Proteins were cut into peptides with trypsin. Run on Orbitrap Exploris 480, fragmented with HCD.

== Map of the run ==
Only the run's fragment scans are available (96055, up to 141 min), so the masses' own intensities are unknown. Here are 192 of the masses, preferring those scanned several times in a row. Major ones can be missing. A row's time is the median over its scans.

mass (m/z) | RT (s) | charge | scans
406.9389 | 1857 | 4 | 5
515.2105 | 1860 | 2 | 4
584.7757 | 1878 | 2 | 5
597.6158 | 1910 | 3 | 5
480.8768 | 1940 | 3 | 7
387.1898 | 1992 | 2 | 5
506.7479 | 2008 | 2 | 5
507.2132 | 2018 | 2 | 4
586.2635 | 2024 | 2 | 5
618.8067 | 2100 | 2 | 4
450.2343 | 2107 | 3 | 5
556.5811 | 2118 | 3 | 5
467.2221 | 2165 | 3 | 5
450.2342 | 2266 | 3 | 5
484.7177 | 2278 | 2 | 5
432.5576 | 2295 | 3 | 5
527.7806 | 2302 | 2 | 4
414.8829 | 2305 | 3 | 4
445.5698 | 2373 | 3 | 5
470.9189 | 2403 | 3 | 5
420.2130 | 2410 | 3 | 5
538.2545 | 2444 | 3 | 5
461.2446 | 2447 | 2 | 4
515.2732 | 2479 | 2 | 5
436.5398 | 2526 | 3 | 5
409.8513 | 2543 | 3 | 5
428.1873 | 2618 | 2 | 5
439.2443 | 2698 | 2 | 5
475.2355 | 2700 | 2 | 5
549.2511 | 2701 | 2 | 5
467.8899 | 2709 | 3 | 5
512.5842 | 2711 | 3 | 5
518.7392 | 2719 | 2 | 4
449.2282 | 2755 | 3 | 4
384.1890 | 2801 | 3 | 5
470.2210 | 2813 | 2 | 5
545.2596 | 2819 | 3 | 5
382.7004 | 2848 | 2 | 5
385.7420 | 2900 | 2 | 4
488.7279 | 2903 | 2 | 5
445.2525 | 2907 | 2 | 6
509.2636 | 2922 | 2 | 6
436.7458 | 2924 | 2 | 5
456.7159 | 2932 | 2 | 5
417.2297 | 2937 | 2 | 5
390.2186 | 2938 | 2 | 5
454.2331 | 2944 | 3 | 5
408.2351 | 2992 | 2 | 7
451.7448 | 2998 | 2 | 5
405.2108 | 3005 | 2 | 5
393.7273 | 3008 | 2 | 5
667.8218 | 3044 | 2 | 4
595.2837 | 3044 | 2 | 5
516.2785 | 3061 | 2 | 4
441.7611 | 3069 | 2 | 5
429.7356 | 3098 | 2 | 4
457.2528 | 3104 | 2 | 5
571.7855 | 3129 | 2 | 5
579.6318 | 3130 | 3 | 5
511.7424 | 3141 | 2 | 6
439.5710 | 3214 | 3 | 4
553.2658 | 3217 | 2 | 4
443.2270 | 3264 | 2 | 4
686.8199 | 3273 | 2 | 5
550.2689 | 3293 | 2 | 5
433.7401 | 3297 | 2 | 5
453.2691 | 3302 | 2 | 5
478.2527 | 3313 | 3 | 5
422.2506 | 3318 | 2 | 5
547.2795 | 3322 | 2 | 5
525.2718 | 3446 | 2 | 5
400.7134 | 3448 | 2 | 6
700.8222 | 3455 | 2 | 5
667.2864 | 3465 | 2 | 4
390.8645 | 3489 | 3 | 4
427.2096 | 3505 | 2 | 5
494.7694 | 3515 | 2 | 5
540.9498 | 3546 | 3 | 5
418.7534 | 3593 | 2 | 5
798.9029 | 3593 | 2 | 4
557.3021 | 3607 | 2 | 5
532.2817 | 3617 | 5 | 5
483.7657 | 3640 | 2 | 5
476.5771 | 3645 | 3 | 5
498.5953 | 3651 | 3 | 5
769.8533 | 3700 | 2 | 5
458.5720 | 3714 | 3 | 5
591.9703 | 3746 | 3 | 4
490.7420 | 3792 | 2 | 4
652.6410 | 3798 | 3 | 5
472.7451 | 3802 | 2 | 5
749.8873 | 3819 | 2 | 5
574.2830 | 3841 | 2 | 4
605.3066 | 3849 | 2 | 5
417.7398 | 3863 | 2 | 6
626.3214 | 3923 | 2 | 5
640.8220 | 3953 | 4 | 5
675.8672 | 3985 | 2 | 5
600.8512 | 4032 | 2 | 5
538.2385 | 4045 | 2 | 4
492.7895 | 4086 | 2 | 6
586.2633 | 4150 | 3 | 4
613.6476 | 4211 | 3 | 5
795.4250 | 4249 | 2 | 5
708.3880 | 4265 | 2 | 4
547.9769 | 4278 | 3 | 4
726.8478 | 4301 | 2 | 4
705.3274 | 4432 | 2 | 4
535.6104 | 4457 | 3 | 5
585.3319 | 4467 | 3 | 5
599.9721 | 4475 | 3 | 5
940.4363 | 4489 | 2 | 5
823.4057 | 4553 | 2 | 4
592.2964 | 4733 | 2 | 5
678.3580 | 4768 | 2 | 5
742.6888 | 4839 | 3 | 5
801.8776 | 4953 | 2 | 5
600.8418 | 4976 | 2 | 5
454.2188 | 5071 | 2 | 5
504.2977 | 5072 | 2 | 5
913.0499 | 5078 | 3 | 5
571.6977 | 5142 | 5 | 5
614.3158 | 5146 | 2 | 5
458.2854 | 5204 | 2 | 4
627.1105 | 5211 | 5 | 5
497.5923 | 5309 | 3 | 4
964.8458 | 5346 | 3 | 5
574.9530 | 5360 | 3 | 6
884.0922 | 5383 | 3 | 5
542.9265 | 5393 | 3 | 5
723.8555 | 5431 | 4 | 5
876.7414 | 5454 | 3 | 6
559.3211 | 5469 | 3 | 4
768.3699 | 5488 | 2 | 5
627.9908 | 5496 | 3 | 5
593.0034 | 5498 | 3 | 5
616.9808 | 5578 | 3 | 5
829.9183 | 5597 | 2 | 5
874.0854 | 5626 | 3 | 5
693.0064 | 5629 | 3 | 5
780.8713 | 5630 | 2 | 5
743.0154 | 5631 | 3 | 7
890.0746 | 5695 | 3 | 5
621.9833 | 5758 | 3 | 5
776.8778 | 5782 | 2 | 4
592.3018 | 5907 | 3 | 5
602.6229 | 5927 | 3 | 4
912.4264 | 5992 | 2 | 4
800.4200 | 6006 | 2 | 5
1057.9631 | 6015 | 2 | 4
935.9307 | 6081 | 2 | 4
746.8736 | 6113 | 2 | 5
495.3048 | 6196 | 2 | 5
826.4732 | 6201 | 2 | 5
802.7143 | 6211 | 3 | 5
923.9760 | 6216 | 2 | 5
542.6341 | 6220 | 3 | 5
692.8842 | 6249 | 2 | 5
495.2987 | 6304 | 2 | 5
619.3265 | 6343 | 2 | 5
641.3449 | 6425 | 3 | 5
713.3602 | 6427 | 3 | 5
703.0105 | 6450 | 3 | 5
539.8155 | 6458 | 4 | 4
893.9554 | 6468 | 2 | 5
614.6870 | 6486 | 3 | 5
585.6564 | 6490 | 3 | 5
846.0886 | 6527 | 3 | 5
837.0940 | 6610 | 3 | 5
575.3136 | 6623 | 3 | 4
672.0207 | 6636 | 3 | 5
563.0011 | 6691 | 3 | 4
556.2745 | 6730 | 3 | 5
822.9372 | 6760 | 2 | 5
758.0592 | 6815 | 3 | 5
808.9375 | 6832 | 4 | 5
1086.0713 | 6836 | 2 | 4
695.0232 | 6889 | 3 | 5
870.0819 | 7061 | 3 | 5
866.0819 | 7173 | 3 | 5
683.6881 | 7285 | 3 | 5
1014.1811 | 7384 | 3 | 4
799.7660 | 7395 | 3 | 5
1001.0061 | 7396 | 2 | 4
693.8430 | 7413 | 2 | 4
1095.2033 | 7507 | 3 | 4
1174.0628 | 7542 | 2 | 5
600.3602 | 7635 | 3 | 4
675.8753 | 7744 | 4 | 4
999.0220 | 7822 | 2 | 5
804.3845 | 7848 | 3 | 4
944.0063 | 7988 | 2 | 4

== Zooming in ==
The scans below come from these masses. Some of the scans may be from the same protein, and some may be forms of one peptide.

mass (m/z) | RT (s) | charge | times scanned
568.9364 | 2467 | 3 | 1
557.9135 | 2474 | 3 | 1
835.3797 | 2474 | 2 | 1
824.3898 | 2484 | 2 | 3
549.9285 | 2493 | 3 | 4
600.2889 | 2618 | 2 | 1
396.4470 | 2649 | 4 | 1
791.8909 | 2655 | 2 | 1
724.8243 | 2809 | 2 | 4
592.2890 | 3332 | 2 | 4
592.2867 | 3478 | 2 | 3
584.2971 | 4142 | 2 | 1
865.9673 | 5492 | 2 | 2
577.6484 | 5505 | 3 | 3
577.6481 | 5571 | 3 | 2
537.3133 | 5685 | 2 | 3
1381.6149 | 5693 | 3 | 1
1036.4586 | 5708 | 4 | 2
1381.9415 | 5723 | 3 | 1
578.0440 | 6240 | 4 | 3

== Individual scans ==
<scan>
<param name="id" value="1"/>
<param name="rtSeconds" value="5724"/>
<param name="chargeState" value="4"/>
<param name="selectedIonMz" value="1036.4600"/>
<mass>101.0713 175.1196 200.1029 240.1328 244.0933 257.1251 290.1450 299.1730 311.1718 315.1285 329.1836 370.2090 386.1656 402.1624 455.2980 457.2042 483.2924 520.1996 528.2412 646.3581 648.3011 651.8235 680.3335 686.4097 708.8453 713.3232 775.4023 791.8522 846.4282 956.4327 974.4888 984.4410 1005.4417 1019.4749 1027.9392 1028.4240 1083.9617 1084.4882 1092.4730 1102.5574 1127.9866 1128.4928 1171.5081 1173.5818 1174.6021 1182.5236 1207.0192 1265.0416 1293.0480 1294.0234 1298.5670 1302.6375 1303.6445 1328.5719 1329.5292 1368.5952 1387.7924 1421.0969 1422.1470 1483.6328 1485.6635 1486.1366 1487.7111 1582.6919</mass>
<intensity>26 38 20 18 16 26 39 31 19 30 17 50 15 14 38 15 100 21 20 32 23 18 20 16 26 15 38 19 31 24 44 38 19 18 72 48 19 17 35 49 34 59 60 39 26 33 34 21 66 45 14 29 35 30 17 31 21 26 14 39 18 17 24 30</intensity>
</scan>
Plausible peptides:
1) LGQAIYEAQQAEGGAAGDASAESGDNVVDADYEEIKDDDR	99%
Annotation: 175.1196 y1 +R, 290.1450 y2 +D, 520.1996 y4 +DD, 648.3011 y5 +K, 1019.4749 y8 +EEI, 1182.5236 y9 +Y, 1368.5952 y11 +AD, 1483.6328 y12 +D, 1582.6919 y13 +V, 791.8522 y13++, 528.2412 y13+++, 984.4410 y17++, 1027.9392 y18++ +S, 1092.4730 y19++ +E, 1127.9866 y20++ +A, 1171.5081 y21++ +S, 1207.0192 y22++ +A, 1293.0480 y24++ +GD, 1328.5719 y25++ +A, 1421.0969 y28++ +GGA, 299.1730 b3 +LGQ, 370.2090 b4 +A, 483.2924 b5 +I, 646.3581 b6 +Y, 775.4023 b7 +E, 846.4282 b8 +A, 974.4888 b9 +Q, 1102.5574 b10 +Q, 1173.5818 b11 +A, 1302.6375 b12 +E, 1487.7111 b15 +GGA, 1083.9617 y19-NH3++, 455.2980 a5, 200.1029 QA internal, 244.0933 EGG internal, 257.1251 QQ internal, 315.1285 AEGG internal, 386.1656 QAEG internal, 457.2042 EAQQ internal, 101.0713 immonium Q, 1128.4928 y20++ M+1, 1303.6445 b12 M+1

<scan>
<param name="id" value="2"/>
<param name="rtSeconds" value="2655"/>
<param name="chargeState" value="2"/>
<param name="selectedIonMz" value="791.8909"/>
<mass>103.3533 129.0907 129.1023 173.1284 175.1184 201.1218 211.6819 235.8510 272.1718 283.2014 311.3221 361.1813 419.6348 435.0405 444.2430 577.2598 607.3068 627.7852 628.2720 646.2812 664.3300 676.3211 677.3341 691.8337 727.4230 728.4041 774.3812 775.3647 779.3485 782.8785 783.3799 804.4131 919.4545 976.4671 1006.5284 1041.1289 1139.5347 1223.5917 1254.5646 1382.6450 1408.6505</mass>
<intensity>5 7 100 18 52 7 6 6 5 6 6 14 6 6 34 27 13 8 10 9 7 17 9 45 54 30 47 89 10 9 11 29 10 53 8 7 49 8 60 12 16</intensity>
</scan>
Plausible peptides:
1) SLKDYGDKVSEADR	99%
Annotation: 175.1184 y1 +R, 361.1813 y3 +AD, 577.2598 y5 +SE, 676.3211 y6 +V, 804.4131 y7 +K, 919.4545 y8 +D, 976.4671 y9 +G, 1139.5347 y10 +Y, 1254.5646 y11 +D, 627.7852 y11++, 1382.6450 y12 +K, 691.8337 y12++, 201.1218 b2 +SL, 444.2430 b4 +KD, 607.3068 b5 +Y, 664.3300 b6 +G, 779.3485 b7 +D, 1006.5284 b9 +KV, 1408.6505 b13, 173.1284 a2, 782.8785 parent-H2O++, 783.3799 parent-NH3++

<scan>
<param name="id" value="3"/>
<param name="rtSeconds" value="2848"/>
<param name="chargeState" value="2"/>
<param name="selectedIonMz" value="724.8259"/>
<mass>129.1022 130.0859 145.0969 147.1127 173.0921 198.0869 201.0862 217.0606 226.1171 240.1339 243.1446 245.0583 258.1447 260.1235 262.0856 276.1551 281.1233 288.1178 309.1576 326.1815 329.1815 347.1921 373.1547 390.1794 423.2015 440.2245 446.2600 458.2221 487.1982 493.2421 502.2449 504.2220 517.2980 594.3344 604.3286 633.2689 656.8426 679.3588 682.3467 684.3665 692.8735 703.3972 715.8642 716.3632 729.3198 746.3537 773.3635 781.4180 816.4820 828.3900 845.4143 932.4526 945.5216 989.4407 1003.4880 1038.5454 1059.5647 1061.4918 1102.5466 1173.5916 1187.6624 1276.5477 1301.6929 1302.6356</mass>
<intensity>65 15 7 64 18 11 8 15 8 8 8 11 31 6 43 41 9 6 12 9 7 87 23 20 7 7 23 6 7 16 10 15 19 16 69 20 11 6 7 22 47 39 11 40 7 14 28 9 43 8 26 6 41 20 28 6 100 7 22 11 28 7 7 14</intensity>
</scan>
Plausible peptides:
1) TASEASEPDADDIK	90%
Annotation: 147.1127 y1 +K, 773.3635 y7, 989.4407 y9 +SE, 1276.5477 y12 +SEA, 173.0921 b2 +TA, 260.1235 b3 +S, 129.1022 y1-H2O, 130.0859 y1-NH3, 145.0969 a2
Likely co-fragmented peptide: M(ox)NKNELVSAVAEK/2 at m/z 724.87, with 262.0856 b2, 276.1551 y2, 347.1921 y3, 390.1794 b3, 446.2600 y4, 504.2220 b4, 517.2980 y5, 604.3286 y6, 633.2689 b5, 703.3972 y7, 746.3537 b6, 816.4820 y8, 845.4143 b7, 932.4526 b8, 945.5216 y9, 1003.4880 b9, 1059.5647 y10, 1102.5466 b10, 1173.5916 b11, 1187.6624 y11, 1302.6356 b12

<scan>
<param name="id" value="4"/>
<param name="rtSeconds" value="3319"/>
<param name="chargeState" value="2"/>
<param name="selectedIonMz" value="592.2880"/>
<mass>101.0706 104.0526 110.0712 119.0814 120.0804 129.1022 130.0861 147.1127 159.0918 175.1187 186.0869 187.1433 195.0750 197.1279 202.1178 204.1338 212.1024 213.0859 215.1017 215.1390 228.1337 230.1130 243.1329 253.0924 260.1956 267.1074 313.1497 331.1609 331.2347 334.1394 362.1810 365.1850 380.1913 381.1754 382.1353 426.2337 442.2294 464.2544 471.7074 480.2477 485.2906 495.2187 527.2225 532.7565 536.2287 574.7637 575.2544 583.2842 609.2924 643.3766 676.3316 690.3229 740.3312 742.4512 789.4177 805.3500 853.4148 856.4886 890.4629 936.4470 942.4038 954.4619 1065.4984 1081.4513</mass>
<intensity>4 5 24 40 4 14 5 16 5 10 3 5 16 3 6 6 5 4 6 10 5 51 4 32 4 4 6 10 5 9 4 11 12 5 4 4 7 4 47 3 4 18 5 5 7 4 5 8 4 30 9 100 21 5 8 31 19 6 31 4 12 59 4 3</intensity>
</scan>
Plausible peptides:
1) TQTLMEVSM(ox)K	65%
2) TQTLM(ox)EVSMK	30%
Annotation (top candidate): 147.1127 y1 +K, 381.1754 y3 +SM(ox), 480.2477 y4 +V, 609.2924 y5 +E, 740.3312 y6 +M, 853.4148 y7 +L, 954.4619 y8 +T, 230.1130 b2 +TQ, 331.1609 b3 +T, 129.1022 y1-H2O, 130.0861 y1-NH3, 676.3316 y6-CH4SO, 789.4177 y7-CH4SO, 890.4629 y8-CH4SO, 936.4470 y8-H2O, 1065.4984 y9-NH3, 532.7565 y9-H2O++, 212.1024 b2-H2O, 213.0859 b2-NH3, 313.1497 b3-H2O, 426.2337 b4-H2O, 202.1178 a2, 583.2842 parent-H2O++, 101.0706 immonium Q, 104.0526 immonium M

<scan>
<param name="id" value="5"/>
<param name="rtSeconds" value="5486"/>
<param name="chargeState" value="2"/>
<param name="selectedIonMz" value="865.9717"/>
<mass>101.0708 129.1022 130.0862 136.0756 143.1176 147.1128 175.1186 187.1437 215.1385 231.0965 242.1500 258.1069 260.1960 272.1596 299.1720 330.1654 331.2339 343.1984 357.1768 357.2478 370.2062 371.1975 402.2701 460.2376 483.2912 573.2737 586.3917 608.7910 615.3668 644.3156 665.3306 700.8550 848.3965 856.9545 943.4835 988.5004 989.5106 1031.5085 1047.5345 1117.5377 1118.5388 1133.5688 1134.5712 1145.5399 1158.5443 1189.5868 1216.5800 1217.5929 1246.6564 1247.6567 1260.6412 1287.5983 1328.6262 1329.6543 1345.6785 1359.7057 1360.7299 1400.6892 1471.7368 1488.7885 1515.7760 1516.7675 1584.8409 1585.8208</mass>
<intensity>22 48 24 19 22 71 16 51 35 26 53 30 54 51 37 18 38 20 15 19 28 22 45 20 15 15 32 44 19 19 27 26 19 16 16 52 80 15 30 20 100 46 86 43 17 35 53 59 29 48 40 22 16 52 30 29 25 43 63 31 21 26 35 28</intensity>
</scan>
Plausible peptides:
1) VSEADRTAISDAIAALK	99%
Annotation: 147.1128 y1 +K, 260.1960 y2 +L, 331.2339 y3 +A, 402.2701 y4 +A, 586.3917 y6 +AI, 615.3668 y12++, 943.4835 b9, 1145.5399 b11 +SD, 573.2737 b11++, 1216.5800 b12 +A, 608.7910 b12++, 1329.6543 b13 +I, 665.3306 b13++, 1400.6892 b14 +A, 700.8550 b14++, 1471.7368 b15 +A, 129.1022 y1-H2O, 130.0862 y1-NH3, 856.9545 parent-H2O++, 272.1596 AIS internal, 1217.5929 b12 M+1

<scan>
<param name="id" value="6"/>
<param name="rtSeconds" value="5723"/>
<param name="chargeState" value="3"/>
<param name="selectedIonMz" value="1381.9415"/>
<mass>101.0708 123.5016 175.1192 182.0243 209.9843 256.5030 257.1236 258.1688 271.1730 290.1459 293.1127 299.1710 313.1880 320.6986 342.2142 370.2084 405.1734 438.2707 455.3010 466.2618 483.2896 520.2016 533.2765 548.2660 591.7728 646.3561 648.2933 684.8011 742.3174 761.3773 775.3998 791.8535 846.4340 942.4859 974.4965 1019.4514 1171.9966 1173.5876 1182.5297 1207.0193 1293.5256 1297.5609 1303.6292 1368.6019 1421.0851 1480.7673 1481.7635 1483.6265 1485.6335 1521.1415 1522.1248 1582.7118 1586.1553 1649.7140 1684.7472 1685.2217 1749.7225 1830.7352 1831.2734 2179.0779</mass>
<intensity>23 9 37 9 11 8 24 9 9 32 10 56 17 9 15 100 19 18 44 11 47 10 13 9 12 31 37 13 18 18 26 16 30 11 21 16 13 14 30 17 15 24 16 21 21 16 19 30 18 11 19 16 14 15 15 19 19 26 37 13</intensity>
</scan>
Compared with scan 1, the neutral mass is about 0.99 Da heavier. Recurring here: scan 1's y5, y9, y11, y12, y13, y13++, y22++ and y28++. Shifted by that mass: scan 1's b12 to 1303.6292.
Plausible peptides:
1) LGQAIYEAQQ(deam)AEGGAAGDASAESGDNVVDADYEEIKDDDR	70%
2) LGQAIYEAQQAEGGAAGDASAESGDN(deam)VVDADYEEIKDDDR	15%
3) LGQAIYEAQ(deam)QAEGGAAGDASAESGDNVVDADYEEIKDDDR	5%
Annotation (top candidate): 175.1192 y1 +R, 290.1459 y2 +D, 405.1734 y3 +D, 520.2016 y4 +D, 648.2933 y5 +K, 761.3773 y6 +I, 1019.4514 y8 +EE, 1182.5297 y9 +Y, 591.7728 y9++, 1297.5609 y10 +D, 1368.6019 y11 +A, 684.8011 y11++, 1483.6265 y12 +D, 742.3174 y12++, 1582.7118 y13 +V, 791.8535 y13++, 1207.0193 y22++, 1421.0851 y28++, 1485.6335 y29++ +E, 1521.1415 y30++ +A, 1649.7140 y32++ +QQ(deam), 1685.2217 y33++ +A, 1749.7225 y34++ +E, 1831.2734 y35++ +Y, 299.1710 b3 +LGQ, 370.2084 b4 +A, 483.2896 b5 +I, 646.3561 b6 +Y, 775.3998 b7 +E, 846.4340 b8 +A, 974.4965 b9 +Q, 1303.6292 b12 +Q(deam)AE, 466.2618 b5-NH3, 271.1730 a3, 342.2142 a4, 455.3010 a5, 257.1236 GQA internal, 293.1127 YE internal, 313.1880 QAI internal, 101.0708 immonium Q

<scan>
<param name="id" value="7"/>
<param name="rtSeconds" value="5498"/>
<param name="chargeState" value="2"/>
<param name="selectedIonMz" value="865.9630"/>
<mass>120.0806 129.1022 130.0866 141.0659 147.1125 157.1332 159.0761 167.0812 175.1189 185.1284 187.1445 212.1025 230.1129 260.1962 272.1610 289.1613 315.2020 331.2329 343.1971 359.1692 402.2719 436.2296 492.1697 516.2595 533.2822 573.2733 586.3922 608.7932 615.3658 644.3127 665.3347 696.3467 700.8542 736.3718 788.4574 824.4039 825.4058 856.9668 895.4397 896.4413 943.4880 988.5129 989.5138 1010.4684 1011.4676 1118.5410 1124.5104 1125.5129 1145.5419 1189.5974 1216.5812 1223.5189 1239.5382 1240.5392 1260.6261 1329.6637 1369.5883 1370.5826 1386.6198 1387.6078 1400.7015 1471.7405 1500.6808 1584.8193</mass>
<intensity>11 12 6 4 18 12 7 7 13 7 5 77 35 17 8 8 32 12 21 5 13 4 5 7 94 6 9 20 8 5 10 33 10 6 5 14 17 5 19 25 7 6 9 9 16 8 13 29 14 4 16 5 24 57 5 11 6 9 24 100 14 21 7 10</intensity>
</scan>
The same precursor as scan 5 and at about the same time. Recurring here: scan 5's b14++, b15, y1, y2, y3, y4, y6 and y12++.
Plausible peptides:
1) VSEADRTAISDAIAALK	99%
Annotation: 147.1125 y1 +K, 260.1962 y2 +L, 331.2329 y3 +A, 402.2719 y4 +A, 586.3922 y6 +AI, 788.4574 y8 +SD, 615.3658 y12++, 943.4880 b9, 1145.5419 b11 +SD, 573.2733 b11++, 1216.5812 b12 +A, 608.7932 b12++, 1329.6637 b13 +I, 665.3347 b13++, 1400.7015 b14 +A, 700.8542 b14++, 1471.7405 b15 +A, 736.3718 b15++, 1584.8193 b16 +L, 129.1022 y1-H2O, 130.0866 y1-NH3, 856.9668 parent-H2O++, 272.1610 AIS internal
Likely co-fragmented peptide: ASAIFDNDAQYPFNR/2 at m/z 864.90, with 159.0761 b2, 175.1189 y1, 230.1129 b3, 289.1613 y2, 343.1971 b4, 436.2296 y3, 533.2822 y4, 696.3467 y5, 824.4039 y6, 895.4397 y7, 1010.4684 y8, 1124.5104 y9, 1239.5382 y10

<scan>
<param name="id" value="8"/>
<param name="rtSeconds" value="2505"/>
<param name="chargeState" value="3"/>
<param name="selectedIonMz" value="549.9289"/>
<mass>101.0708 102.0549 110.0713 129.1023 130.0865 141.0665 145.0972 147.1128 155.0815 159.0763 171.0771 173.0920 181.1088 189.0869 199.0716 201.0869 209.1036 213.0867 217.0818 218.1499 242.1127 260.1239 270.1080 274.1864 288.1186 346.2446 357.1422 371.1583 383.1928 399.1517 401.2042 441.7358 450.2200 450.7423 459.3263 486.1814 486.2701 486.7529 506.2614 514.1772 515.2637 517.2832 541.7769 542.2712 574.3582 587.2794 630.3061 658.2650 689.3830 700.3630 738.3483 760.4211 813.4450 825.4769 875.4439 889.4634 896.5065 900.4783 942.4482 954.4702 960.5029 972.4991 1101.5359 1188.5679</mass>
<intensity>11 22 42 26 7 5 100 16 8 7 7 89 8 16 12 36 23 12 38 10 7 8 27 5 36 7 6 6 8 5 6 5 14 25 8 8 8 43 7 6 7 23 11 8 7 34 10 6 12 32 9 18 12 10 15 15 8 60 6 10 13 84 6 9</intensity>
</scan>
Against scan 3, the neutral mass is about 199.13 Da heavier. Shared peaks include scan 3's b2, b3 and y1. Shifted by that mass: that scan's y7 to 972.4991 (y9 here), y9 to 1188.5679 (y11 here).
Plausible peptides:
1) TASEASEPDADDIKAK	99%
Annotation: 147.1128 y1 +K, 218.1499 y2 +A, 346.2446 y3 +K, 459.3263 y4 +I, 574.3582 y5 +D, 689.3830 y6 +D, 760.4211 y7 +A, 875.4439 y8 +D, 972.4991 y9 +P, 486.7529 y9++, 1101.5359 y10 +E, 1188.5679 y11 +S, 630.3061 y12++ +A, 738.3483 y14++ +SE, 173.0920 b2 +TA, 260.1239 b3 +S, 129.1023 y1-H2O, 130.0865 y1-NH3, 542.2712 y10-H2O++, 155.0815 b2-H2O, 242.1127 b3-H2O, 371.1583 b4-H2O, 658.2650 b7-H2O, 145.0972 a2, 141.0665 AS-H2O internal, 159.0763 AS internal, 189.0869 SE-CO internal, 199.0716 SE-H2O internal, 201.0869 EA internal, 213.0867 PD internal, 217.0818 SE internal, 270.1080 ASE-H2O internal, 288.1186 ASE internal, 399.1517 PDAD internal, 514.1772 PDADD internal, 102.0549 immonium E

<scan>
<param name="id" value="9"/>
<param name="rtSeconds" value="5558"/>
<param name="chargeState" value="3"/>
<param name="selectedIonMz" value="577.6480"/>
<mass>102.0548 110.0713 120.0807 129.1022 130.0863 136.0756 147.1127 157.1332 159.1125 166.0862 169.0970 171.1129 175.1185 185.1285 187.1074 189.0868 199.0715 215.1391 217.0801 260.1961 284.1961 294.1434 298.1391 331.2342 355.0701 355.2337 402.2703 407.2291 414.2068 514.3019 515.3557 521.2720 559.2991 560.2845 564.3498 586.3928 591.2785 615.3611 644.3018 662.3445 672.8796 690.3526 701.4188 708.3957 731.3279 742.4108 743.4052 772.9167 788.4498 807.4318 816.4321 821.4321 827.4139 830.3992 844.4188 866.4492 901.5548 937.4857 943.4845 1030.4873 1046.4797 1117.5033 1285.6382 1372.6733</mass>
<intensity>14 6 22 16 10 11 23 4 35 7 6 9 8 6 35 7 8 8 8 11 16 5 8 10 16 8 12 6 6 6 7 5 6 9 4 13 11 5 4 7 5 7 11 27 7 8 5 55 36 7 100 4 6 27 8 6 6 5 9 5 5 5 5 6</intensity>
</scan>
Same neutral mass as scan 5, in a different charge state. Shared peaks include that scan's b9, y1, y2, y3, y4, y6 and y12++.
Plausible peptides:
1) VSEADRTAISDAIAALK	99%
Annotation: 147.1127 y1 +K, 260.1961 y2 +L, 331.2342 y3 +A, 402.2703 y4 +A, 515.3557 y5 +I, 586.3928 y6 +A, 701.4188 y7 +D, 788.4498 y8 +S, 615.3611 y12++, 672.8796 y13++ +D, 708.3957 y14++ +A, 772.9167 y15++ +E, 816.4321 y16++ +S, 187.1074 b2 +VS, 830.3992 b8, 943.4845 b9 +I, 129.1022 y1-H2O, 130.0863 y1-NH3, 807.4318 y16-H2O++, 169.0970 b2-H2O, 298.1391 b3-H2O, 159.1125 a2, 157.1332 AI-CO internal, 185.1285 AI internal, 189.0868 SE-CO internal, 199.0715 SE-H2O internal, 217.0801 SE internal, 102.0548 immonium E

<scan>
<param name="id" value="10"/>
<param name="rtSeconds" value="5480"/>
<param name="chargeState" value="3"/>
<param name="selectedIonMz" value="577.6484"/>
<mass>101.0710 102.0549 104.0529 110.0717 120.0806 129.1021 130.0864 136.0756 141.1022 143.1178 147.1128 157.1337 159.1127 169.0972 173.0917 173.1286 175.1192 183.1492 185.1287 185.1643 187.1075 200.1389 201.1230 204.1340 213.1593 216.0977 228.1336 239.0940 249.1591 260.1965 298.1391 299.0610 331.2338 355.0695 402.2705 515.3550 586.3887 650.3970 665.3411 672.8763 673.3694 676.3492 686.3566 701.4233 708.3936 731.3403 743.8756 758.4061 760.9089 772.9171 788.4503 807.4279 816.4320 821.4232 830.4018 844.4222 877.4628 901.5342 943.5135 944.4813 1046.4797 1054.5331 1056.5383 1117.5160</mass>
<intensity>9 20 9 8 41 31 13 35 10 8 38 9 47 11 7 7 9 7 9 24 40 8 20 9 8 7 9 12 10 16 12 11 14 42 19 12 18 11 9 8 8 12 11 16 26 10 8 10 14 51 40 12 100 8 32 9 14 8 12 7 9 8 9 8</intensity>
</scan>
The same precursor as scan 9. Recurring here: that scan's y5, y6, y7, y8, y13++, y14++, y15++ and y16++.
Plausible peptides:
1) VSEADRTAISDAIAALK	99%
Annotation: 147.1128 y1 +K, 260.1965 y2 +L, 331.2338 y3 +A, 402.2705 y4 +A, 515.3550 y5 +I, 586.3887 y6 +A, 701.4233 y7 +D, 788.4503 y8 +S, 901.5342 y9 +I, 672.8763 y13++, 708.3936 y14++ +A, 772.9171 y15++ +E, 816.4320 y16++ +S, 187.1075 b2 +VS, 830.4018 b8, 665.3411 b13++, 129.1021 y1-H2O, 130.0864 y1-NH3, 807.4279 y16-H2O++, 169.0972 b2-H2O, 298.1391 b3-H2O, 159.1127 a2, 157.1337 AI-CO internal, 173.0917 TA internal, 173.1286 IS-CO internal, 185.1287 AI internal, 201.1230 IS internal, 102.0549 immonium E

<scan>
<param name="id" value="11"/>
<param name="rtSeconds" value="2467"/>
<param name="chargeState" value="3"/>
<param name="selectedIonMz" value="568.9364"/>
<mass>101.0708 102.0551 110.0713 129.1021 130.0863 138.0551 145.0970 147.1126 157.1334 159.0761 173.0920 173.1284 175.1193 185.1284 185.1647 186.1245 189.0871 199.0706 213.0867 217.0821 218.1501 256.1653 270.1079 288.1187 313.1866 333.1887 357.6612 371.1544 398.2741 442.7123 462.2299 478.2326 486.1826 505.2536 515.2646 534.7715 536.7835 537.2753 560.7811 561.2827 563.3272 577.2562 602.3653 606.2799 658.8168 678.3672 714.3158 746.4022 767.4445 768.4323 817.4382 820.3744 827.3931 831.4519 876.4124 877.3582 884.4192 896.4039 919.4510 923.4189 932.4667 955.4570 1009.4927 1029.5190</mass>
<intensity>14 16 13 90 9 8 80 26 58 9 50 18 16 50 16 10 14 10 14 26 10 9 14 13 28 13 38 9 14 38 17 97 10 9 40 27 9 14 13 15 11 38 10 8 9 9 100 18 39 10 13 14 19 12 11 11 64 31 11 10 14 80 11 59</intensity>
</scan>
Compared with scan 8, this peptide measures about 57.02 Da heavier. Shared peaks include that scan's b2, y1 and y2. Shifted by that mass, divided by the ion's charge: scan 8's y6 to 746.4022, y7 to 817.4382, y8 to 932.4667, y9 to 1029.5190, y9++ to 515.2646.
Plausible peptides:
1) TASEASEPDADDIK(cam)AK	65%
Annotation: 147.1126 y1 +K, 218.1501 y2 +A, 746.4022 y6, 817.4382 y7 +A, 932.4667 y8 +D, 1029.5190 y9 +P, 515.2646 y9++, 658.8168 y12++ +ASE, 173.0920 b2 +TA, 129.1021 y1-H2O, 130.0863 y1-NH3, 371.1544 b4-H2O, 145.0970 a2, 270.1079 ASE-H2O internal, 288.1187 ASE internal, 102.0551 immonium E

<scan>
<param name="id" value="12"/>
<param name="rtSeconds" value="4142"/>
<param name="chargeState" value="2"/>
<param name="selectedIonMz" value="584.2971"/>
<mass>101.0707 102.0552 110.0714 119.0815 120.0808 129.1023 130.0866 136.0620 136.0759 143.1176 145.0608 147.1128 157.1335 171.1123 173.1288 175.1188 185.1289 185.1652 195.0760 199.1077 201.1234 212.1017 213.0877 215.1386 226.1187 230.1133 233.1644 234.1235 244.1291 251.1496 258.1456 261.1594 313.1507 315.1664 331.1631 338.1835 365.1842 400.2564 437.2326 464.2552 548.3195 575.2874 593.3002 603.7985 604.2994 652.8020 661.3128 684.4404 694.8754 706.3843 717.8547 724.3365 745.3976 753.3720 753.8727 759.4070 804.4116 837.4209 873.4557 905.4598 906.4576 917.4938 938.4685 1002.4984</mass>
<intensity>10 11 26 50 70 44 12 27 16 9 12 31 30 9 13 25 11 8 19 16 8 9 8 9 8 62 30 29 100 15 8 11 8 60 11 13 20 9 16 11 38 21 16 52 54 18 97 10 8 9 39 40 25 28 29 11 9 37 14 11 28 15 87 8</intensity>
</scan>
Plausible peptides:
1) TQTLMEVSMK	90%
Annotation: 147.1128 y1 +K, 365.1842 y3 +SM, 464.2552 y4 +V, 593.3002 y5 +E, 724.3365 y6 +M, 837.4209 y7 +L, 938.4685 y8 +T, 230.1133 b2 +TQ, 331.1631 b3 +T, 575.2874 b5 +LM, 129.1023 y1-H2O, 130.0866 y1-NH3, 212.1017 b2-H2O, 213.0877 b2-NH3, 313.1507 b3-H2O, 101.0707 immonium Q, 102.0552 immonium E

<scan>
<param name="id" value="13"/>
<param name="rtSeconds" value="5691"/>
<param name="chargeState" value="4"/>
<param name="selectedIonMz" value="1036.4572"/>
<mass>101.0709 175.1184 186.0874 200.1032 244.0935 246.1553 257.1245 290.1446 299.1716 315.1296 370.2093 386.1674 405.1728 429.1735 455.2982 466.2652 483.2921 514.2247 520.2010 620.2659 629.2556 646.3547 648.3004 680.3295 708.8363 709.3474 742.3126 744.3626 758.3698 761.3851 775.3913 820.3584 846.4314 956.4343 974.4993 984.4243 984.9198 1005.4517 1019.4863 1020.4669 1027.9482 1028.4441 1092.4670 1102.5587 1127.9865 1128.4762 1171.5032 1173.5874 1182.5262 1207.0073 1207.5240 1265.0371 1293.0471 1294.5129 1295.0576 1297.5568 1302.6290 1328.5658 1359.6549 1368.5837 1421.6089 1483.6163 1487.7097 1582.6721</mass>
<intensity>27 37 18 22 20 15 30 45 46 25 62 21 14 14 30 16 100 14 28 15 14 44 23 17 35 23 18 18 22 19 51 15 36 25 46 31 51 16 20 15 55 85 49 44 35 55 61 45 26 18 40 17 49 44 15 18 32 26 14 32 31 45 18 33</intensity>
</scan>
Same precursor as scan 1. Shared peaks include scan 1's y17++, y18++, y19++, y20++, y21++, y22++, y24++ and y25++.
Plausible peptides:
1) LGQAIYEAQQAEGGAAGDASAESGDNVVDADYEEIKDDDR	99%
Annotation: 175.1184 y1 +R, 290.1446 y2 +D, 405.1728 y3 +D, 520.2010 y4 +D, 648.3004 y5 +K, 761.3851 y6 +I, 1182.5262 y9 +YEE, 1297.5568 y10 +D, 1368.5837 y11 +A, 1483.6163 y12 +D, 742.3126 y12++, 1582.6721 y13 +V, 984.4243 y17++, 1027.9482 y18++ +S, 1092.4670 y19++ +E, 1127.9865 y20++ +A, 1171.5032 y21++ +S, 1207.0073 y22++ +A, 1293.0471 y24++ +GD, 1328.5658 y25++ +A, 299.1716 b3 +LGQ, 370.2093 b4 +A, 483.2921 b5 +I, 646.3547 b6 +Y, 775.3913 b7 +E, 846.4314 b8 +A, 974.4993 b9 +Q, 1102.5587 b10 +Q, 1173.5874 b11 +A, 1302.6290 b12 +E, 1359.6549 b13 +G, 1487.7097 b15 +GA, 744.3626 y6-NH3, 466.2652 b5-NH3, 758.3698 b7-NH3, 455.2982 a5, 186.0874 GQ internal, 200.1032 QA internal, 244.0935 EGG internal, 257.1245 QQ internal, 315.1296 AEGG internal, 386.1674 QAEG internal, 101.0709 immonium Q, 984.9198 y17++ M+1, 1028.4441 y18++ M+1

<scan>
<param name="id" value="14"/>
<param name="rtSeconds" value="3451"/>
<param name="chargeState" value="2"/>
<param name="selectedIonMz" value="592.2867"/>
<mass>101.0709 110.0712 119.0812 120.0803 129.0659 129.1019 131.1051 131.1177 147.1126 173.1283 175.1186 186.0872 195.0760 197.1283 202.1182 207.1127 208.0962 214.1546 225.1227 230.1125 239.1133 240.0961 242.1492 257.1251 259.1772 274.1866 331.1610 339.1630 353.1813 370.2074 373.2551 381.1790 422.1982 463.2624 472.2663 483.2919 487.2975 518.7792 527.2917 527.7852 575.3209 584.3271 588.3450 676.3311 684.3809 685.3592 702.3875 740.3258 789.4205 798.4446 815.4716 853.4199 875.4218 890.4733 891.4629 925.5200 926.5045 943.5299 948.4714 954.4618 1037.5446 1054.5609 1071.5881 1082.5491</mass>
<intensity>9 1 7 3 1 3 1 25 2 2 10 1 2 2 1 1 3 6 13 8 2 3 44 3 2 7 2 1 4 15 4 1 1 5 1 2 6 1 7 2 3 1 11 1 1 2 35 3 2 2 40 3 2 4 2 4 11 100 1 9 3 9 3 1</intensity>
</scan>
Compared with scan 12, the neutral mass is about 15.98 Da heavier. Shared peaks include that scan's b2, b3 and y1. Moved by the same mass: scan 12's y6 to 740.3258, y7 to 853.4199, y8 to 954.4618.
Plausible peptides:
1) TQTLMEVSM(ox)K	80%
2) TQTLM(ox)EVSMK	10%
Annotation (top candidate): 147.1126 y1 +K, 381.1790 y3 +SM(ox), 740.3258 y6 +MEV, 853.4199 y7 +L, 954.4618 y8 +T, 230.1125 b2 +TQ, 331.1610 b3 +T, 129.1019 y1-H2O, 676.3311 y6-CH4SO, 789.4205 y7-CH4SO, 202.1182 a2, 101.0709 immonium Q

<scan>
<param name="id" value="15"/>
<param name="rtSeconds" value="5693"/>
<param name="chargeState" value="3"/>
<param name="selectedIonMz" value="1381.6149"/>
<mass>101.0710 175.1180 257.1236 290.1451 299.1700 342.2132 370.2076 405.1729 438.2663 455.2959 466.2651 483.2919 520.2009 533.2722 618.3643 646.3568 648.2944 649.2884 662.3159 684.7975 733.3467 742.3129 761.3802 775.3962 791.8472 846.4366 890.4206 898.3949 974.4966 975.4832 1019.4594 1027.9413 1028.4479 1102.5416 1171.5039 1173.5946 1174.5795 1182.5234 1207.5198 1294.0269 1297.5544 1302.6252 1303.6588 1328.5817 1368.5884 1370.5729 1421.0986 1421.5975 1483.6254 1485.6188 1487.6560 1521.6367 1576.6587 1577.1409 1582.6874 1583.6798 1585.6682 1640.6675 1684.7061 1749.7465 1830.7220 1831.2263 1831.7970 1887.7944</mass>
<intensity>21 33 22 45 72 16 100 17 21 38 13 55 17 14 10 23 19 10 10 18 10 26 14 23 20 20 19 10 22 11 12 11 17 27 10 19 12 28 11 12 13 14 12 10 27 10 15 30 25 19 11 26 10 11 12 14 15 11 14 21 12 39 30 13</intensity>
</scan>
The same neutral mass as scan 1, at another charge. Shared peaks include that scan's y9, y11, y12, y13, y13++, y18++, y21++ and y28++.
Plausible peptides:
1) LGQAIYEAQQAEGGAAGDASAESGDNVVDADYEEIKDDDR	98%
Annotation: 175.1180 y1 +R, 290.1451 y2 +D, 405.1729 y3 +D, 520.2009 y4 +D, 648.2944 y5 +K, 761.3802 y6 +I, 890.4206 y7 +E, 1019.4594 y8 +E, 1182.5234 y9 +Y, 1297.5544 y10 +D, 649.2884 y10++, 1368.5884 y11 +A, 684.7975 y11++, 1483.6254 y12 +D, 742.3129 y12++, 1582.6874 y13 +V, 791.8472 y13++, 898.3949 y15++ +NV, 1027.9413 y18++ +SGD, 1171.5039 y21++ +SAE, 1421.0986 y28++, 1485.6188 y29++ +E, 1684.7061 y33++, 299.1700 b3 +LGQ, 370.2076 b4 +A, 483.2919 b5 +I, 646.3568 b6 +Y, 775.3962 b7 +E, 846.4366 b8 +A, 974.4966 b9 +Q, 1102.5416 b10 +Q, 1173.5946 b11 +A, 1302.6252 b12 +E, 1576.6587 y31-NH3++, 1640.6675 y32-NH3++, 466.2651 b5-NH3, 342.2132 a4, 455.2959 a5, 618.3643 a6, 257.1236 QQ internal, 101.0710 immonium Q, 1028.4479 y18++ M+1, 1421.5975 y28++ M+1, 1583.6798 y13 M+1

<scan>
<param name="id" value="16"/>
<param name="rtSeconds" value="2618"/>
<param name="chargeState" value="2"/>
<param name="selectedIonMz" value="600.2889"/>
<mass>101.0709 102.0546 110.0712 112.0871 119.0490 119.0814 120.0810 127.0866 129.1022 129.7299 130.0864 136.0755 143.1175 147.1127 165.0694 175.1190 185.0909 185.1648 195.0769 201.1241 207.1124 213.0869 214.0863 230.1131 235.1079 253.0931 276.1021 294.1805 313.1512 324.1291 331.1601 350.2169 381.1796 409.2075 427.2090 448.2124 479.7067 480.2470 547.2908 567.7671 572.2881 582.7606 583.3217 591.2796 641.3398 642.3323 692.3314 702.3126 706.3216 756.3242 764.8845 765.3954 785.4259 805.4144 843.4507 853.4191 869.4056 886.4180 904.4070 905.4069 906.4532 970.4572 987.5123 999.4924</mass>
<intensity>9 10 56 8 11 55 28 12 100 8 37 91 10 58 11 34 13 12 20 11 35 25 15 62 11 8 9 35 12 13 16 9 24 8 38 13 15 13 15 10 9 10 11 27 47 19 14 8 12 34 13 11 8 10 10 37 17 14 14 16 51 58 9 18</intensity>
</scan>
Relative to scan 12, this peptide measures about 31.98 Da heavier. Shared peaks include scan 12's b2, b3 and y1. Moved by the same mass: that scan's y6 to 756.3242, y7 to 869.4056, y8 to 970.4572.
Plausible peptides:
1) TQTLM(ox)EVSM(ox)K	99%
Annotation: 147.1127 y1 +K, 381.1796 y3 +SM(ox), 480.2470 y4 +V, 756.3242 y6 +M(ox)E, 869.4056 y7 +L, 970.4572 y8 +T, 230.1131 b2 +TQ, 331.1601 b3 +T, 591.2796 b5 +LM(ox), 129.1022 y1-H2O, 130.0864 y1-NH3, 692.3314 y6-CH4SO, 805.4144 y7-CH4SO, 906.4532 y8-CH4SO, 213.0869 b2-NH3, 313.1512 b3-H2O, 702.3126 b6-H2O, 101.0709 immonium Q, 102.0546 immonium E

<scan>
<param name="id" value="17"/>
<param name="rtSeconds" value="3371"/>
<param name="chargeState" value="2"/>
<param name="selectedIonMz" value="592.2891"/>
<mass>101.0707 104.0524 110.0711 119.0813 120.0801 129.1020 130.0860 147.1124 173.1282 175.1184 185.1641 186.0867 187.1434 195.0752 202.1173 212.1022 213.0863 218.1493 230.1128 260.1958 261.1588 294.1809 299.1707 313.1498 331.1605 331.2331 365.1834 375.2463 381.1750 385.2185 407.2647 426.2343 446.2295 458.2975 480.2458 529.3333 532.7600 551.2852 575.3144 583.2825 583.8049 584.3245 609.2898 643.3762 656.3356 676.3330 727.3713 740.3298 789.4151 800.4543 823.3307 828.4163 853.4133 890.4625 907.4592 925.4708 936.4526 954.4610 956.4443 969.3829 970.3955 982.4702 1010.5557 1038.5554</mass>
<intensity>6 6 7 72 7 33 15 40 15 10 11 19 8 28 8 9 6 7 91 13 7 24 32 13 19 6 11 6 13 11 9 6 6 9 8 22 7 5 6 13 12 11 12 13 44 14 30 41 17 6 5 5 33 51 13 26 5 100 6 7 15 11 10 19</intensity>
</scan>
Compared with scan 16, this peptide measures about 16.00 Da lighter. Shared peaks include scan 16's b2, b3, y1, y3 and y4. Moved by the same mass: that scan's y6 to 740.3298, y7 to 853.4133, y8 to 954.4610.
Plausible peptides:
1) TQTLMEVSM(ox)K	99%
Annotation: 147.1124 y1 +K, 381.1750 y3 +SM(ox), 480.2458 y4 +V, 609.2898 y5 +E, 740.3298 y6 +M, 853.4133 y7 +L, 954.4610 y8 +T, 230.1128 b2 +TQ, 331.1605 b3 +T, 129.1020 y1-H2O, 130.0860 y1-NH3, 676.3330 y6-CH4SO, 789.4151 y7-CH4SO, 890.4625 y8-CH4SO, 936.4526 y8-H2O, 532.7600 y9-H2O++, 212.1022 b2-H2O, 213.0863 b2-NH3, 313.1498 b3-H2O, 426.2343 b4-H2O, 202.1173 a2, 583.2825 parent-H2O++, 101.0707 immonium Q, 104.0524 immonium M
Likely co-fragmented peptide: RIDGVDAPTLK/2 at m/z 592.84, with 260.1958 y2, 385.2185 b3, 458.2975 y4, 529.3333 y5, 656.3356 b6, 727.3713 b7, 800.4543 y8, 925.4708 b9, 1038.5554 b10

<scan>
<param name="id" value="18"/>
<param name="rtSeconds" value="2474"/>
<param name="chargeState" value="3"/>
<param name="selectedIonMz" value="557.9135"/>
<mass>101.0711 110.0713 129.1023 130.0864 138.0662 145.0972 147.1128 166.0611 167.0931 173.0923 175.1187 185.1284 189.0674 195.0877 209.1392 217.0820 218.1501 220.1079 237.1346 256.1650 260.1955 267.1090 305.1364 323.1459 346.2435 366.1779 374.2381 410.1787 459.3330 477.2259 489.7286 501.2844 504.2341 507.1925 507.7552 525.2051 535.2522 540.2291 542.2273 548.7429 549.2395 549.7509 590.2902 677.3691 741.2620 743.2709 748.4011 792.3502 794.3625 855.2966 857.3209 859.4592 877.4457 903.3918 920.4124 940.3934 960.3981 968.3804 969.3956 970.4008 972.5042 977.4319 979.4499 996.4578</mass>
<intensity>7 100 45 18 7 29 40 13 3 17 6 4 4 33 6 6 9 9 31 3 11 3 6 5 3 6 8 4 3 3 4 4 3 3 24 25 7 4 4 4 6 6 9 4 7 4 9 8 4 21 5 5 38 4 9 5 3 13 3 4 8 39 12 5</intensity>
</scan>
Plausible peptides:
1) TASEASEPDADDIKAK and an aluminium ion in place of three protons (+23.958 Da), position not fixed by the fragments	40%
Annotation: 147.1128 y1 +K, 218.1501 y2 +A, 346.2435 y3 +K, 459.3330 y4 +I, 996.4578 y9, 173.0923 b2 +TA, 129.1023 y1-H2O, 130.0864 y1-NH3, 489.7286 y9-H2O++, 145.0972 a2

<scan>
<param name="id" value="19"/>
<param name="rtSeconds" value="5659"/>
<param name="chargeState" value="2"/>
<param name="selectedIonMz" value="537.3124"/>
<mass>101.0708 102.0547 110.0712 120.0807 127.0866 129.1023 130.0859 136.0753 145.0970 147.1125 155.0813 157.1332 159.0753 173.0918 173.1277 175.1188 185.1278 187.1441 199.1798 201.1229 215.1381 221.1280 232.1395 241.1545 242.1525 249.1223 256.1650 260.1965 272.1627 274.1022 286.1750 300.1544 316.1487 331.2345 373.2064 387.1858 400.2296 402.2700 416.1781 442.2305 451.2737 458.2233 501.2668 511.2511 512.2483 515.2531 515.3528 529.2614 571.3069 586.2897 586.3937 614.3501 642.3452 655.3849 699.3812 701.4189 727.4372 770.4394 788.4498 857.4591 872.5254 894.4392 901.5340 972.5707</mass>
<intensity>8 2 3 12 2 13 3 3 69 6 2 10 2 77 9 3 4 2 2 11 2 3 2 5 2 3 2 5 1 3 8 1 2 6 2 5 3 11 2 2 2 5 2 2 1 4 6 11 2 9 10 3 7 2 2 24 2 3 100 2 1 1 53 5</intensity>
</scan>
Relative to scan 7, the neutral mass is about 657.30 Da lighter. The peaks in common include scan 7's y1, y2, y3, y4, y6 and y8.
Plausible peptides:
1) TAISDAIAALK	99%
Annotation: 147.1125 y1 +K, 260.1965 y2 +L, 331.2345 y3 +A, 402.2700 y4 +A, 515.3528 y5 +I, 586.3937 y6 +A, 701.4189 y7 +D, 788.4498 y8 +S, 901.5340 y9 +I, 451.2737 y9++, 972.5707 y10 +A, 173.0918 b2 +TA, 286.1750 b3 +I, 373.2064 b4 +S, 129.1023 y1-H2O, 130.0859 y1-NH3, 770.4394 y8-H2O, 155.0813 b2-H2O, 145.0970 a2, 157.1332 AI-CO internal, 173.1277 IS-CO internal, 185.1278 AI internal, 201.1229 IS internal, 256.1650 AIA internal, 272.1627 AIS internal, 274.1022 SDA internal, 300.1544 DAI internal, 316.1487 ISD internal, 387.1858 AISD internal

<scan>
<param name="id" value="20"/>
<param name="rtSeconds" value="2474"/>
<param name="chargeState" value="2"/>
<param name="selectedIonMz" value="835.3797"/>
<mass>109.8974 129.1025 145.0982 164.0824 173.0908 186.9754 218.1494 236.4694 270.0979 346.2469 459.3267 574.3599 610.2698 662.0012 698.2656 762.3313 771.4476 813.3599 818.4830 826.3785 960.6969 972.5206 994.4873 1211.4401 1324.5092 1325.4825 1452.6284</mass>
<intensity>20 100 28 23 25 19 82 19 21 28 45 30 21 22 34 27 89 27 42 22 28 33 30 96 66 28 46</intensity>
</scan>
Plausible peptides:
1) TASEASEPDADDIKAK + a sodium ion in place of a proton (+21.982 Da) (site open)	40%
Annotation: 218.1494 y2 +AK, 346.2469 y3 +K, 459.3267 y4 +I, 574.3599 y5 +D, 994.4873 y9, 173.0908 b2 +TA, 1211.4401 b12, 1324.5092 b13 +I, 1452.6284 b14 +K, 762.3313 b15++ +A, 129.1025 y1-H2O, 145.0982 a2, 826.3785 parent-H2O++

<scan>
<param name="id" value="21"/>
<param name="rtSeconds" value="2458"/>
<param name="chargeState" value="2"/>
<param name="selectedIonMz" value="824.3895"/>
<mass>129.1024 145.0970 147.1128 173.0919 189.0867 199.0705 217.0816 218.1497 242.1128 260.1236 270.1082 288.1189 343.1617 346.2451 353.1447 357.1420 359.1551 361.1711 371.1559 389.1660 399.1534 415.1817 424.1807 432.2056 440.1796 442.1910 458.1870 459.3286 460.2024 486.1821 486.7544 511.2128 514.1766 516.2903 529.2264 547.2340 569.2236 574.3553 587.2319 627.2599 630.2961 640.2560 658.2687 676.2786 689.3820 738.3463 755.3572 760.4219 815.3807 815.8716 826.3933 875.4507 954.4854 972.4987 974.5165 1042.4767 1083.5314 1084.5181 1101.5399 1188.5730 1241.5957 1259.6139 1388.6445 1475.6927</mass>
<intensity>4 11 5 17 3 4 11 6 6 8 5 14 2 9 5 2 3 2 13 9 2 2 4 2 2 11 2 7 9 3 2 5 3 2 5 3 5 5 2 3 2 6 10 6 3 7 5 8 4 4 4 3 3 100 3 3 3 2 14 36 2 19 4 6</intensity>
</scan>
The same neutral mass as scan 8, in a different charge state. Shared peaks include scan 8's y6, y7, y8, y9, y9++, y10, y11 and y14++.
Plausible peptides:
1) TASEASEPDADDIKAK	99%
Annotation: 147.1128 y1 +K, 218.1497 y2 +A, 346.2451 y3 +K, 459.3286 y4 +I, 574.3553 y5 +D, 689.3820 y6 +D, 760.4219 y7 +A, 875.4507 y8 +D, 972.4987 y9 +P, 486.7544 y9++, 1101.5399 y10 +E, 1188.5730 y11 +S, 1259.6139 y12 +A, 1388.6445 y13 +E, 1475.6927 y14 +S, 738.3463 y14++, 173.0919 b2 +TA, 260.1236 b3 +S, 389.1660 b4 +E, 460.2024 b5 +A, 547.2340 b6 +S, 676.2786 b7 +E, 129.1024 y1-H2O, 954.4854 y9-H2O, 1083.5314 y10-H2O, 1084.5181 y10-NH3, 1241.5957 y12-H2O, 242.1128 b3-H2O, 371.1559 b4-H2O, 442.1910 b5-H2O, 529.2264 b6-H2O, 658.2687 b7-H2O, 145.0970 a2, 361.1711 a4, 432.2056 a5, 815.3807 parent-H2O++, 815.8716 parent-NH3++, 189.0867 SE-CO internal, 199.0705 SE-H2O internal, 217.0816 SE internal, 270.1082 ASE-H2O internal, 288.1189 ASE internal, 359.1551 ASEA internal, 399.1534 PDAD internal, 415.1817 ADDI internal, 514.1766 PDADD internal, 627.2599 PDADDI internal

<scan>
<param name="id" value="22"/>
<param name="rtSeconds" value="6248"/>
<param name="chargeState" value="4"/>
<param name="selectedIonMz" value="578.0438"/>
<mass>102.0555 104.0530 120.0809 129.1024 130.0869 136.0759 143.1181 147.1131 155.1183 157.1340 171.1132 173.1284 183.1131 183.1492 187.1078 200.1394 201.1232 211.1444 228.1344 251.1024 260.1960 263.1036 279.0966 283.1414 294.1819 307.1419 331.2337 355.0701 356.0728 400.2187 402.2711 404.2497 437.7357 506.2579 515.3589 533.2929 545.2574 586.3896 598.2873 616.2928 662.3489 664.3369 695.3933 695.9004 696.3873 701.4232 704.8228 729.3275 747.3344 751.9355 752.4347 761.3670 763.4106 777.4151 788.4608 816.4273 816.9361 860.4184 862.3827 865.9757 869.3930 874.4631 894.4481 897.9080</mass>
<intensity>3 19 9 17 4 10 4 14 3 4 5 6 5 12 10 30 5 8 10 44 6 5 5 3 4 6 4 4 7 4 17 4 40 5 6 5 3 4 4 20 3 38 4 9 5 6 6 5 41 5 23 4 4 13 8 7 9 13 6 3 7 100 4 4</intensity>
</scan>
Compared with scan 5, this peptide measures about 578.22 Da heavier. Recurring here: scan 5's y1, y2, y3, y4 and y6. Shifted by that mass, divided by the ion's charge: that scan's b11++ to 862.3827 (b16++ here), b12++ to 897.9080 (b17++ here).
Plausible peptides:
1) DYGDKVSEADRTAISDAIAALK	99%
Annotation: 147.1131 y1 +K, 260.1960 y2 +L, 331.2337 y3 +A, 402.2711 y4 +A, 515.3589 y5 +I, 586.3896 y6 +A, 701.4232 y7 +D, 788.4608 y8 +S, 816.4273 y16++, 865.9757 y17++ +V, 279.0966 b2 +DY, 704.8228 b13++, 761.3670 b14++ +I, 862.3827 b16++ +SD, 897.9080 b17++ +A, 129.1024 y1-H2O, 130.0869 y1-NH3, 747.3344 b7-H2O, 251.1024 a2, 400.2187 GDKV internal, 102.0555 immonium E, 136.0759 immonium Y, 816.9361 y16++ M+1
Likely co-fragmented peptide: DKDSVAMLPIMEGSLK/3 at m/z 578.63, with 404.2497 y4, 533.2929 y5, 545.2574 b5, 616.2928 b6, 664.3369 y6, 777.4151 y7, 860.4184 b8

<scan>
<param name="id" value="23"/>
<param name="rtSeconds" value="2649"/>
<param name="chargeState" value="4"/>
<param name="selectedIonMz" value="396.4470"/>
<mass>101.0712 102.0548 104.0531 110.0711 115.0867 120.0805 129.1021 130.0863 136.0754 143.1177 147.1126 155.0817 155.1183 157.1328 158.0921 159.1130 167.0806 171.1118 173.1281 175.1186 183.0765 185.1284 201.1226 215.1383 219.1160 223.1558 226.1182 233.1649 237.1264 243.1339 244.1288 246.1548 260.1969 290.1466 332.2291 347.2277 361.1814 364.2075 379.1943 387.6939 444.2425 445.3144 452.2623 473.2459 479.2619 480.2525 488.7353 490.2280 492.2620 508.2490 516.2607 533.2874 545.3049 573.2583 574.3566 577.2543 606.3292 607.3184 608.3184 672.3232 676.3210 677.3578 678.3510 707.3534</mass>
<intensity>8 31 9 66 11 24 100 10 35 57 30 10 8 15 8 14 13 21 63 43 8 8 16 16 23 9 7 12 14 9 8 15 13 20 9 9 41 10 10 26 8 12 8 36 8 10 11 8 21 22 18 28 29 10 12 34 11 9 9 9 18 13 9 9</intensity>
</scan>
Same neutral mass as scan 2, at another charge and at about the same time. Shared peaks include that scan's b2, b4, y1, y3, y5 and y6.
Plausible peptides:
1) SLKDYGDKVSEADR	99%
Annotation: 175.1186 y1 +R, 290.1466 y2 +D, 361.1814 y3 +A, 490.2280 y4 +E, 577.2543 y5 +S, 676.3210 y6 +V, 488.7353 y9++ +GDK, 201.1226 b2 +SL, 444.2425 b4 +KD, 158.0921 y1-NH3, 173.1281 a2, 102.0548 immonium E, 136.0754 immonium Y

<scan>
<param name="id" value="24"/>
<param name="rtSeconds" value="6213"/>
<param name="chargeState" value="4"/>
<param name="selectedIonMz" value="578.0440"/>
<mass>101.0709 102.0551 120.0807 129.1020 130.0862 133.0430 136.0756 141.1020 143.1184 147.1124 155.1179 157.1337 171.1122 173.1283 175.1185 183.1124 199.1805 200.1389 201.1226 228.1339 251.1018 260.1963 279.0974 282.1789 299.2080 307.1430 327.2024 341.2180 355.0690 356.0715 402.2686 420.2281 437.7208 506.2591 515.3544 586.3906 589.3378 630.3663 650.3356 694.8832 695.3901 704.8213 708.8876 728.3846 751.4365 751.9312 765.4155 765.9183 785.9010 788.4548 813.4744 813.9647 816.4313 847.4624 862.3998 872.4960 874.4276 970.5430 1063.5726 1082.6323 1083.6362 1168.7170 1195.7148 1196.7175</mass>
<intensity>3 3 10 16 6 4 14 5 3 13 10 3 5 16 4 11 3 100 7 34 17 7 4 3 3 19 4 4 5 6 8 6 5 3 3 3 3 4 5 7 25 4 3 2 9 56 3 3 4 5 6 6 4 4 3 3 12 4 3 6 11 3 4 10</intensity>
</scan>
Same precursor as scan 22. The peaks in common include scan 22's b13++, y1, y2, y4, y5, y6, y8 and y16++.
Plausible peptides:
1) DYGDKVSEADRTAISDAIAALK	90%
Annotation: 147.1124 y1 +K, 260.1963 y2 +L, 402.2686 y4 +AA, 515.3544 y5 +I, 586.3906 y6 +A, 788.4548 y8 +SD, 816.4313 y16++, 279.0974 b2 +DY, 704.8213 b13++, 129.1020 y1-H2O, 130.0862 y1-NH3, 251.1018 a2, 102.0551 immonium E, 136.0756 immonium Y

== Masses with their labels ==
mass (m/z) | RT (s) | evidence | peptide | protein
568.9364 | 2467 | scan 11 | TASEASEPDADDIK(cam)AK (uncertain) | dnaK, if the peptide is right
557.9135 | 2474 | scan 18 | TASEASEPDADDIKAK, carrying an aluminium ion in place of three protons (+23.958 Da) at an undetermined site (only a guess) | dnaK, if the peptide is right
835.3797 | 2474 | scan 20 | TASEASEPDADDIKAK with a sodium ion in place of a proton (+21.982 Da); the site is not settled (only a guess) | dnaK, if the peptide is right
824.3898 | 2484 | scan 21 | TASEASEPDADDIKAK | dnaK
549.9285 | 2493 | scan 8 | TASEASEPDADDIKAK | dnaK
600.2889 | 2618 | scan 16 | TQTLM(ox)EVSM(ox)K | dnaK
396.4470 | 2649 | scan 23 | SLKDYGDKVSEADR | dnaK
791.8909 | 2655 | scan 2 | SLKDYGDKVSEADR | dnaK
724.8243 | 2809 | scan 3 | TASEASEPDADDIK | dnaK
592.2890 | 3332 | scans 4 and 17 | TQTLMEVSM(ox)K | dnaK
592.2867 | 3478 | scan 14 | TQTLMEVSM(ox)K (site uncertain) | dnaK
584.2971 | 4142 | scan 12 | TQTLMEVSMK | dnaK
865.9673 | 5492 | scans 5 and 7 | VSEADRTAISDAIAALK | dnaK
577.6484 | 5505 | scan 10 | VSEADRTAISDAIAALK | dnaK
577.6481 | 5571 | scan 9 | VSEADRTAISDAIAALK | dnaK
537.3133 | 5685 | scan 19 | TAISDAIAALK | dnaK
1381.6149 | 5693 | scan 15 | LGQAIYEAQQAEGGAAGDASAESGDNVVDADYEEIKDDDR | dnaK
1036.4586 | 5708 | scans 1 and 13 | LGQAIYEAQQAEGGAAGDASAESGDNVVDADYEEIKDDDR | dnaK
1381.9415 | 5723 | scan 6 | LGQAIYEAQQ(deam)AEGGAAGDASAESGDNVVDADYEEIKDDDR (site uncertain) | dnaK
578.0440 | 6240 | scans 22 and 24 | DYGDKVSEADRTAISDAIAALK | dnaK

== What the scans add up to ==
- Scans 1, 2, 3, 4, 5, 6, 7, 8, 9, 10, 12, 13, 14, 15, 16, 17, 19, 21, 22, 23 and 24: 8 peptides of Chaperone protein DnaK (dnaK, Q1MN11, Rhizobium johnstonii). These scans cover residues 544-634 of its 638 residues. Scans 11, 18 and 20 may belong here too.